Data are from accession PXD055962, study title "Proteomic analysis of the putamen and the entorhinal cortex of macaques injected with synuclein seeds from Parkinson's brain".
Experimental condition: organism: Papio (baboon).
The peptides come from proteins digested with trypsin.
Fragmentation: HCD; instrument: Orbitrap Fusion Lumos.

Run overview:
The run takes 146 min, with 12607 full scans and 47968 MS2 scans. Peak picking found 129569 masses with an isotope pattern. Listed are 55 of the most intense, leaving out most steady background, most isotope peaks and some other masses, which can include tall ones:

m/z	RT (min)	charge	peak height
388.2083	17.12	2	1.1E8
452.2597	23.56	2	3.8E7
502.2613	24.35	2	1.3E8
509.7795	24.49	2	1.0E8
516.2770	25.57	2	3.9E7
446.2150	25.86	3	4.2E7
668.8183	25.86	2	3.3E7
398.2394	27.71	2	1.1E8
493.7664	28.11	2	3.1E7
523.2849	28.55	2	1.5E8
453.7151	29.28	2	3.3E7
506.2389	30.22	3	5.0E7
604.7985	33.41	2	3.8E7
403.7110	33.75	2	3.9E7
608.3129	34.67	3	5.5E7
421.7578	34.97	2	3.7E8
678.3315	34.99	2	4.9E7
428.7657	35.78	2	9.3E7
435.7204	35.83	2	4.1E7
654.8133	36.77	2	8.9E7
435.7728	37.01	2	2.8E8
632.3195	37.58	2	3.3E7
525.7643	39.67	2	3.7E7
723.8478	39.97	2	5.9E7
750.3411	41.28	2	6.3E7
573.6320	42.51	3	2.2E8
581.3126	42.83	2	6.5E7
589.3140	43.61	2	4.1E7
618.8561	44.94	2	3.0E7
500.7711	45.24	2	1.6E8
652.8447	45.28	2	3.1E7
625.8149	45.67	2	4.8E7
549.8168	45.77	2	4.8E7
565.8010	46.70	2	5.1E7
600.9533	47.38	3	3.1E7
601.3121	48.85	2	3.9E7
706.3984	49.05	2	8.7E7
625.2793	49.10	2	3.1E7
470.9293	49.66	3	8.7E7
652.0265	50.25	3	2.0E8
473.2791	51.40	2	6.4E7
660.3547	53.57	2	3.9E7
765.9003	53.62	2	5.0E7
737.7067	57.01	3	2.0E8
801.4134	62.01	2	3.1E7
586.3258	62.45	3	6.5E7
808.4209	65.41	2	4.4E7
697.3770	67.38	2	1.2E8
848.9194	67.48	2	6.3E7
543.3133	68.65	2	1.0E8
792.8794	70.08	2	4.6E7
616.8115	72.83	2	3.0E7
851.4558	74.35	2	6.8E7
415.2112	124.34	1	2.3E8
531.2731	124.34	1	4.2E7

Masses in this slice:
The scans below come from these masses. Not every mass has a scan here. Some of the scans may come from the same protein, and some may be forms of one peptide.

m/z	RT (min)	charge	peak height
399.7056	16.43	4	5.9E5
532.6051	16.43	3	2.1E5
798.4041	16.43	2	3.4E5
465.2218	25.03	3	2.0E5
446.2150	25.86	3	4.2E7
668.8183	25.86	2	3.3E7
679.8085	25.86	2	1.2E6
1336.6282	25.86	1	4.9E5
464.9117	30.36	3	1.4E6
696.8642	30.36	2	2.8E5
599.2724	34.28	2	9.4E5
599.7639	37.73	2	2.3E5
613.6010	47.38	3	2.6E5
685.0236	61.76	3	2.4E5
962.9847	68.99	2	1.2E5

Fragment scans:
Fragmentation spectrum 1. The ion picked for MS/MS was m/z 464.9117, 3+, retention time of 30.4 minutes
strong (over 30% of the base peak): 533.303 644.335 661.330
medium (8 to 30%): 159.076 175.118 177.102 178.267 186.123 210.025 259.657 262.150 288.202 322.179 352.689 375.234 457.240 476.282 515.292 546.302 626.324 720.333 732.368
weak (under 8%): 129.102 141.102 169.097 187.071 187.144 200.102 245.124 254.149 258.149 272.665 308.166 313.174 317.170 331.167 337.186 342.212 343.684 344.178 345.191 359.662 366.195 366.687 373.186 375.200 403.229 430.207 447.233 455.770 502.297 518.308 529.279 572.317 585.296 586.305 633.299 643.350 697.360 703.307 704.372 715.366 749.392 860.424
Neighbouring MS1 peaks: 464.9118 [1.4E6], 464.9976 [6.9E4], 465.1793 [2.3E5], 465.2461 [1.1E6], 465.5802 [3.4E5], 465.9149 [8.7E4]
ID: (+57.02)-GFKGVDAQGTLSR
ID confidence: low, 45%
Also possible: GFK(+57.02)GVDAQGTLSR (very low, 25%)
Marked peaks (best match): 159.076 -> int. GT | 175.118 -> y1 | 186.123 -> int. KG | 187.071 -> int. DA | 200.102 -> int. AQ | 245.124 -> y2-NH3 | 258.149 -> y5-H2O 2+ | 262.150 -> y2 | 322.179 -> y6-H2O 2+ | 331.167 -> b6 2+ | 366.687 -> b7 2+ | 373.186 -> b3-NH3 | 375.234 -> y3 | 430.207 -> b4-NH3 | 447.233 -> b4 | 476.282 -> y4 | 515.292 -> y5-H2O | 518.308 -> a5 | 529.279 -> b5-NH3 | 533.303 -> y5 | 546.302 -> b5 | 643.350 -> y6-H2O | 644.335 -> y6-NH3 | 661.330 -> b6 | 704.372 -> a7 | 715.366 -> y7-NH3 | 732.368 -> b7 | 860.424 -> b8

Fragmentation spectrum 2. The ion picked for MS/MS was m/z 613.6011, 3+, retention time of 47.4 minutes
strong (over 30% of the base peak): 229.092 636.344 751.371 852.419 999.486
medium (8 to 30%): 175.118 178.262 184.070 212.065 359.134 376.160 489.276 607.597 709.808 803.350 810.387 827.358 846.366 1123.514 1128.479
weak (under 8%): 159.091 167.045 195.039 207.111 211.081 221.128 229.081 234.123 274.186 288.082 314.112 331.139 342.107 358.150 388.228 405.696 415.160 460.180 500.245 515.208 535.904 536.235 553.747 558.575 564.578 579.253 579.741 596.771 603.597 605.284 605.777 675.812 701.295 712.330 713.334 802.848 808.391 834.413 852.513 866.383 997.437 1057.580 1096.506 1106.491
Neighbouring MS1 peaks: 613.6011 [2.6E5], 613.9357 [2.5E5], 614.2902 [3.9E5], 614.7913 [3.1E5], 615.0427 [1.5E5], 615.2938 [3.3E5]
ID: FSWGAEGQKPGFGYGGR plus a calcium ion in place of two protons (+37.947 Da), site not determined
ID confidence: low, 40%
Marked peaks: 159.091 -> Imm-W | 175.118 -> y1 | 207.111 -> a2 | 405.696 -> y8 2+ | 515.208 -> b9 2+ | 564.578 -> y16 3+ | 607.597 -> precursor-H2O 3+ | 701.295 -> y14-NH3 2+ | 709.808 -> y14 2+ | 713.334 -> y7 | 802.848 -> y15 2+ | 803.350 -> y15 2+ isotope | 810.387 -> y8 | 846.366 -> y16 2+

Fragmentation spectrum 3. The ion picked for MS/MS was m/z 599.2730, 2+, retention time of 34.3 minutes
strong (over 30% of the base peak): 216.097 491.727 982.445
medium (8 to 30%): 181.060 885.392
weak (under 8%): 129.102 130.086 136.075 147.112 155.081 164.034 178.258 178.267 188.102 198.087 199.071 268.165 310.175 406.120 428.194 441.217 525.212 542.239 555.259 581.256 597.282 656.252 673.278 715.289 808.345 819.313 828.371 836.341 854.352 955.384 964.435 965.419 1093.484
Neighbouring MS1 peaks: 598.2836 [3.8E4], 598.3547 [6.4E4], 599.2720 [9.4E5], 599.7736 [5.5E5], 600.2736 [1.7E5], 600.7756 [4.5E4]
ID: SQPGLC(+57.02)NMYK
ID confidence: very high, 99%
Marked peaks: 129.102 -> y1-H2O | 130.086 -> y1-NH3 | 136.075 -> Imm-Y | 147.112 -> y1 | 155.081 -> int. PG | 188.102 -> a2 | 198.087 -> b2-H2O | 199.071 -> b2-NH3 | 216.097 -> b2 | 268.165 -> int. PGL | 310.175 -> y2 | 406.120 -> int. C(+57.02)NM | 428.194 -> int. PGLC(+57.02) | 441.217 -> y3 | 491.727 -> y8 2+ | 542.239 -> int. PGLC(+57.02)N | 555.259 -> y4 | 673.278 -> int. PGLC(+57.02)NM | 715.289 -> y5 | 828.371 -> y6 | 885.392 -> y7 | 965.419 -> y8-NH3 | 982.445 -> y8 | 1093.484 -> y9-NH3

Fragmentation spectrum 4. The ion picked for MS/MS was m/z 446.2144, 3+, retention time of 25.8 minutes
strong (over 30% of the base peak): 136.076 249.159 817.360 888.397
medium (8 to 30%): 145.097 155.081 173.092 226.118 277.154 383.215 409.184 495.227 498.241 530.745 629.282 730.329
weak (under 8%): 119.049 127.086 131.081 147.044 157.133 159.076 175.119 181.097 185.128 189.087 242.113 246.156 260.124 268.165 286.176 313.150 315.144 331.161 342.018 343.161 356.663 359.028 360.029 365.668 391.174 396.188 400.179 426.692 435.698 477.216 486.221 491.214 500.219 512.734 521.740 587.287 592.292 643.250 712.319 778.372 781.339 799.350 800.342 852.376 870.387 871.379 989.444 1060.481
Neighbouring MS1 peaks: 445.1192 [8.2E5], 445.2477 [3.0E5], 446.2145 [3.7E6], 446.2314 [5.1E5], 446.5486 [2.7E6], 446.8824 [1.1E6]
ID: YLATASTMDHAR
ID confidence: very high, 99%
Marked peaks: 131.081 -> int. AS-CO | 136.076 -> Imm-Y | 145.097 -> int. AT-CO | 155.081 -> int. AT-H2O | 157.133 -> int. LA-CO | 159.076 -> int. AS | 173.092 -> int. AT | 175.119 -> y1 | 185.128 -> int. LA | 189.087 -> int. ST | 242.113 -> int. TAS-H2O | 246.156 -> y2 | 249.159 -> a2 | 260.124 -> int. TAS | 268.165 -> int. LAT-H2O | 277.154 -> b2 | 286.176 -> int. LAT | 315.144 -> y5 2+ | 331.161 -> int. ATAS | 356.663 -> y6-H2O 2+ | 365.668 -> y6 2+ | 383.215 -> y3 | 400.179 -> y7-H2O 2+ | 409.184 -> y7 2+ | 435.698 -> y8-H2O 2+ | 486.221 -> y9-H2O 2+ | 495.227 -> y9 2+ | 498.241 -> y4 | 521.740 -> y10-H2O 2+ | 530.745 -> y10 2+ | 587.287 -> y11 2+ | 629.282 -> y5 | 712.319 -> y6-H2O | 730.329 -> y6 | 799.350 -> y7-H2O | 800.342 -> y7-NH3 | 817.360 -> y7 | 870.387 -> y8-H2O | 871.379 -> y8-NH3 | 888.397 -> y8 | 989.444 -> y9 | 1060.481 -> y10

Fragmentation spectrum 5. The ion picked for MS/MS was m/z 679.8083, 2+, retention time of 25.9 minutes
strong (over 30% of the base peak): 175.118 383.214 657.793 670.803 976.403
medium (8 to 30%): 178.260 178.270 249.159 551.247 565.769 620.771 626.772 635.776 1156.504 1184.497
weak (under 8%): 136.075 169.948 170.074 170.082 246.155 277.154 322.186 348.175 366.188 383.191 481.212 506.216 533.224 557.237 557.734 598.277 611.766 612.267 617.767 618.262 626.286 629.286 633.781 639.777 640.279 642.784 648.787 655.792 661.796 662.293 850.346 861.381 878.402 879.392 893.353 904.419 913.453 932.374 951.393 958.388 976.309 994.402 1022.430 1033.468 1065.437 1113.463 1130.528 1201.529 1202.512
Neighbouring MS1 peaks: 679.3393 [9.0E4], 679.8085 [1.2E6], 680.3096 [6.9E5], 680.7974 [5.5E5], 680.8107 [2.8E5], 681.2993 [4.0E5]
ID: unassigned

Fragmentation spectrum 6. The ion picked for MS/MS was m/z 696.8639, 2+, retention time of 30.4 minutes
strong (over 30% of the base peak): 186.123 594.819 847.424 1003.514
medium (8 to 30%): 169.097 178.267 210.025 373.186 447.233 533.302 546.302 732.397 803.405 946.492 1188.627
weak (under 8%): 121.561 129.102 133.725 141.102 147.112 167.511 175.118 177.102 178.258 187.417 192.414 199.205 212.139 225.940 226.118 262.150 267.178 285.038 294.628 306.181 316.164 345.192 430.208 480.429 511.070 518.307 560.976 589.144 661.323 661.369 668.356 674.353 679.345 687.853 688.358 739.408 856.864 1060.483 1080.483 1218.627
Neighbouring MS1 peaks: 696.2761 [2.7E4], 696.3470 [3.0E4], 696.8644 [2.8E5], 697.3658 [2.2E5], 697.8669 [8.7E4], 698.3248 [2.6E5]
ID: GFK(+57.02)GVDAQGTLSR
ID confidence: high, 90%
Marked peaks: 175.118 -> y1 | 177.102 -> a2 | 262.150 -> y2 | 373.186 -> b3-NH3 | 430.208 -> b4-NH3 | 447.233 -> b4 | 518.307 -> a5 | 533.302 -> y5 | 546.302 -> b5 | 594.819 -> y11 2+ | 661.323 -> b6 | 668.356 -> y12 2+ | 687.853 -> precursor-H2O 2+ | 688.358 -> precursor-H2O 2+ isotope | 732.397 -> y7 | 847.424 -> y8 | 946.492 -> y9 | 1003.514 -> y10 | 1188.627 -> y11

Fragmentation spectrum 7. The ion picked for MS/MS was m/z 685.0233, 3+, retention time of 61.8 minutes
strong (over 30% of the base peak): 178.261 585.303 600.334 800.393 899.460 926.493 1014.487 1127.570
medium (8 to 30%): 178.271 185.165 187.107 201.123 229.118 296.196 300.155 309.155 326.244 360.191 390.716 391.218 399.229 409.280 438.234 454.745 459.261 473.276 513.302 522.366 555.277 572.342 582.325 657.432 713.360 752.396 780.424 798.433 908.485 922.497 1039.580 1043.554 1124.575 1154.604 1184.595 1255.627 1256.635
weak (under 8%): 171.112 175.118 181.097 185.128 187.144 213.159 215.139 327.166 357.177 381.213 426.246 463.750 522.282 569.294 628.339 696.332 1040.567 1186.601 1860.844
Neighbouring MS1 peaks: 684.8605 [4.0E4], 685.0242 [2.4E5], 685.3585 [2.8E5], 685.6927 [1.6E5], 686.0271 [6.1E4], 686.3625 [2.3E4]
ID: KLGDVSPTQIDVSQFGSFK
ID confidence: very high, 99%
Marked peaks: 171.112 -> int. LG | 187.107 -> int. VS | 201.123 -> int. ID-CO | 229.118 -> int. ID | 309.155 -> int. PTQ-H2O | 327.166 -> int. PTQ | 357.177 -> int. QID | 381.213 -> y3 | 390.716 -> b8-H2O 2+ | 438.234 -> y4 | 454.745 -> b9-H2O 2+ | 463.750 -> b9 2+ | 513.302 -> b5 | 555.277 -> int. PTQID | 569.294 -> b11-NH3 2+ | 572.342 -> a6 | 582.325 -> b6-H2O | 585.303 -> y5 | 600.334 -> b6 | 696.332 -> y6-NH3 | 713.360 -> y6 | 780.424 -> b8-H2O | 798.433 -> b8 | 800.393 -> y7 | 899.460 -> y8 | 908.485 -> b9-H2O | 926.493 -> b9 | 1014.487 -> y9 | 1039.580 -> b10 | 1127.570 -> y10 | 1154.604 -> b11 | 1255.627 -> y11 | 1256.635 -> y11 isotope

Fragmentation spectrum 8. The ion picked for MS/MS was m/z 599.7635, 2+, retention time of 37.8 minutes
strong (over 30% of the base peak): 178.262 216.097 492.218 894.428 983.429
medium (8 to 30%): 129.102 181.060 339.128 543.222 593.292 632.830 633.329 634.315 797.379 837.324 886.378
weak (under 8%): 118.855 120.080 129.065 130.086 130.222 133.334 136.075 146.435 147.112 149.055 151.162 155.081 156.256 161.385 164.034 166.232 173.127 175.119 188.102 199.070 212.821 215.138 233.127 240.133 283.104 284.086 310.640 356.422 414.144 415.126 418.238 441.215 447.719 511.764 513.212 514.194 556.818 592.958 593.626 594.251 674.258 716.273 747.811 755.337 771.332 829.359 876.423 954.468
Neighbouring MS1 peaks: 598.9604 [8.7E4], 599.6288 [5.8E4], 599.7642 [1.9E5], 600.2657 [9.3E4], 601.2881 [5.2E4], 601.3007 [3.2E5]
Against scan 3, the neutral mass is about 0.98 Da heavier. Recurring here: scan 3's b2, y1 and y3. Shifted by that mass, divided by the ion's charge: that scan's y5 to 716.273, y6 to 829.359, y7 to 886.378, y8 to 983.429, y8 2+ to 492.218.
ID: SQPGLC(+57.02)N(+0.98)MYK
ID confidence: very high, 99%
Marked peaks: 129.102 -> y1-H2O | 130.086 -> y1-NH3 | 136.075 -> Imm-Y | 147.112 -> y1 | 155.081 -> int. PG | 188.102 -> a2 | 199.070 -> b2-NH3 | 216.097 -> b2 | 441.215 -> y3 | 492.218 -> y8 2+ | 543.222 -> int. PGLC(+57.02)N(+0.98) | 674.258 -> int. PGLC(+57.02)N(+0.98)M | 716.273 -> y5 | 829.359 -> y6 | 886.378 -> y7 | 983.429 -> y8

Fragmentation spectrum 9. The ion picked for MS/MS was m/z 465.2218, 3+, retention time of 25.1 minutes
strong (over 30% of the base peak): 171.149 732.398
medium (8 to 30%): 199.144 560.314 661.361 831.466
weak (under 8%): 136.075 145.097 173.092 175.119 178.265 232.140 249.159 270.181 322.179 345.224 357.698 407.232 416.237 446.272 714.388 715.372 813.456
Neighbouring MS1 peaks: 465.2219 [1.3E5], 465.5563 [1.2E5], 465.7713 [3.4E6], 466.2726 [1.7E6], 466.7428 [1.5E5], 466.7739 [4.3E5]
ID: no reliable match

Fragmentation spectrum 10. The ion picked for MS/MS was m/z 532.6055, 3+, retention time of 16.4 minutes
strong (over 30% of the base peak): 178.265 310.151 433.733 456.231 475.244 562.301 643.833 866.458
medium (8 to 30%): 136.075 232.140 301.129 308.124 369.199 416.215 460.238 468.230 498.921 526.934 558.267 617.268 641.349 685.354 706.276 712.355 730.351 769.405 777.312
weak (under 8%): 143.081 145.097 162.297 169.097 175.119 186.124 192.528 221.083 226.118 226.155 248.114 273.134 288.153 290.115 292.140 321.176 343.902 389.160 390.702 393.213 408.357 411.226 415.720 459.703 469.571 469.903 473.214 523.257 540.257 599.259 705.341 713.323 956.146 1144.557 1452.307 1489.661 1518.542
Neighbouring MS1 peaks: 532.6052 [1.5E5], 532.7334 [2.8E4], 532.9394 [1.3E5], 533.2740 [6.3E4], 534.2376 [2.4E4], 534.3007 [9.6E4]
ID: TAHYGSLPQK(+57.02)SHGR
ID confidence: high, 90%
Marked peaks: 136.075 -> Imm-Y | 145.097 -> a2 | 175.119 -> y1 | 226.118 -> int. PQ | 232.140 -> y2 | 273.134 -> int. HY-CO | 290.115 -> int. YGS-H2O | 292.140 -> b3-H2O | 301.129 -> int. HY | 308.124 -> int. YGS | 310.151 -> b3 | 321.176 -> y5 2+ | 369.199 -> y3 | 433.733 -> y7 2+ | 456.231 -> y4 | 473.214 -> b4 | 475.244 -> y12 3+ | 498.921 -> y13 3+ | 526.934 -> precursor-NH3 3+ | 562.301 -> y10 2+ | 599.259 -> b6-H2O | 617.268 -> b6 | 641.349 -> y5 | 643.833 -> y11 2+ | 730.351 -> b7 | 769.405 -> y6 | 866.458 -> y7

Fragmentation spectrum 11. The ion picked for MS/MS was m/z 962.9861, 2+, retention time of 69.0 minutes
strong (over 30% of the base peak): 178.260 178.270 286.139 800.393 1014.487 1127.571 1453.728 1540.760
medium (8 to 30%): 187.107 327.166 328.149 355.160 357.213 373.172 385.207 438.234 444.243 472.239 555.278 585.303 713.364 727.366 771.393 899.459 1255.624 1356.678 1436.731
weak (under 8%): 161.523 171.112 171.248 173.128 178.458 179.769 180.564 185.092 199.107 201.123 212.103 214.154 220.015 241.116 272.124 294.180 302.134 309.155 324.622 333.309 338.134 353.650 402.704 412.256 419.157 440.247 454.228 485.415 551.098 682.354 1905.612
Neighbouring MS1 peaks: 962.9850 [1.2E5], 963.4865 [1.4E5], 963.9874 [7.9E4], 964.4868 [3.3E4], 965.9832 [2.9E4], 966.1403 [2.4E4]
Against scan 7, the neutral mass is about 128.09 Da lighter. The peaks in common include that scan's y4, y5, y6, y7, y8, y9, y10 and y11. Moved by the same mass: scan 7's b5 to 385.207 (b4 here), b6 to 472.239 (b5 here).
ID: LGDVSPTQIDVSQFGSFK
ID confidence: very high, 99%
Marked peaks: 171.112 -> b2 | 185.092 -> int. SP | 187.107 -> int. VS | 199.107 -> int. PT | 272.124 -> int. GDV | 286.139 -> b3 | 294.180 -> y2 | 302.134 -> int. DVS | 309.155 -> int. PTQ-H2O | 327.166 -> int. PTQ | 357.213 -> a4 | 385.207 -> b4 | 438.234 -> y4 | 440.247 -> int. PTQI | 444.243 -> a5 | 454.228 -> b5-H2O | 472.239 -> b5 | 555.278 -> y10-H2O 2+ | 585.303 -> y5 | 713.364 -> y6 | 727.366 -> y13 2+ | 800.393 -> y7 | 899.459 -> y8 | 1014.487 -> y9 | 1127.571 -> y10 | 1255.624 -> y11 | 1356.678 -> y12 | 1453.728 -> y13 | 1540.760 -> y14

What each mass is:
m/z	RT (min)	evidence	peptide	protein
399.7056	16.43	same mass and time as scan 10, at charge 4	TAHYGSLPQK(+57.02)SHGR	MBP
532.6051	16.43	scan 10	TAHYGSLPQK(+57.02)SHGR	MBP
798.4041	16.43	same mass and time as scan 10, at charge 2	TAHYGSLPQK(+57.02)SHGR	MBP
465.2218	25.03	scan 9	unassigned	-
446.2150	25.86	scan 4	YLATASTMDHAR	MBP
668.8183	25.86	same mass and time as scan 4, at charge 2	YLATASTMDHAR	MBP
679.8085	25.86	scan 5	unassigned	-
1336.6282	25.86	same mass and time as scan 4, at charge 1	YLATASTMDHAR	MBP
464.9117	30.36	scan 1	(+57.02)-GFKGVDAQGTLSR (only a guess)	MBP, if the peptide is right
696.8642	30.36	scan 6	GFK(+57.02)GVDAQGTLSR	MBP
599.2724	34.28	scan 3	SQPGLC(+57.02)NMYK	MBP
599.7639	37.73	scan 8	SQPGLC(+57.02)N(+0.98)MYK	MBP
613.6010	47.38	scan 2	FSWGAEGQKPGFGYGGR + a calcium ion in place of two protons (+37.947 Da) (site open) (only a guess)	MBP, if the peptide is right
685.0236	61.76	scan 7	KLGDVSPTQIDVSQFGSFK	MAP1B
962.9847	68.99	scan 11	LGDVSPTQIDVSQFGSFK	MAP1B

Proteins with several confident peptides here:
- Scans 3, 4, 6, 8 and 10: 4 peptides of Myelin basic protein (MBP, A0A8I5NVH2, Papio anubis). These scans cover residues 161-172, 222-231, 239-252 and 313-325 of its 343 residues. Scans 1 and 2 may belong here too.
- Scans 7 and 11: 2 peptides of Microtubule associated protein 1B (MAP1B, A0A096NBM8, Papio anubis). These scans cover residues 1612-1630 of its 2584 residues.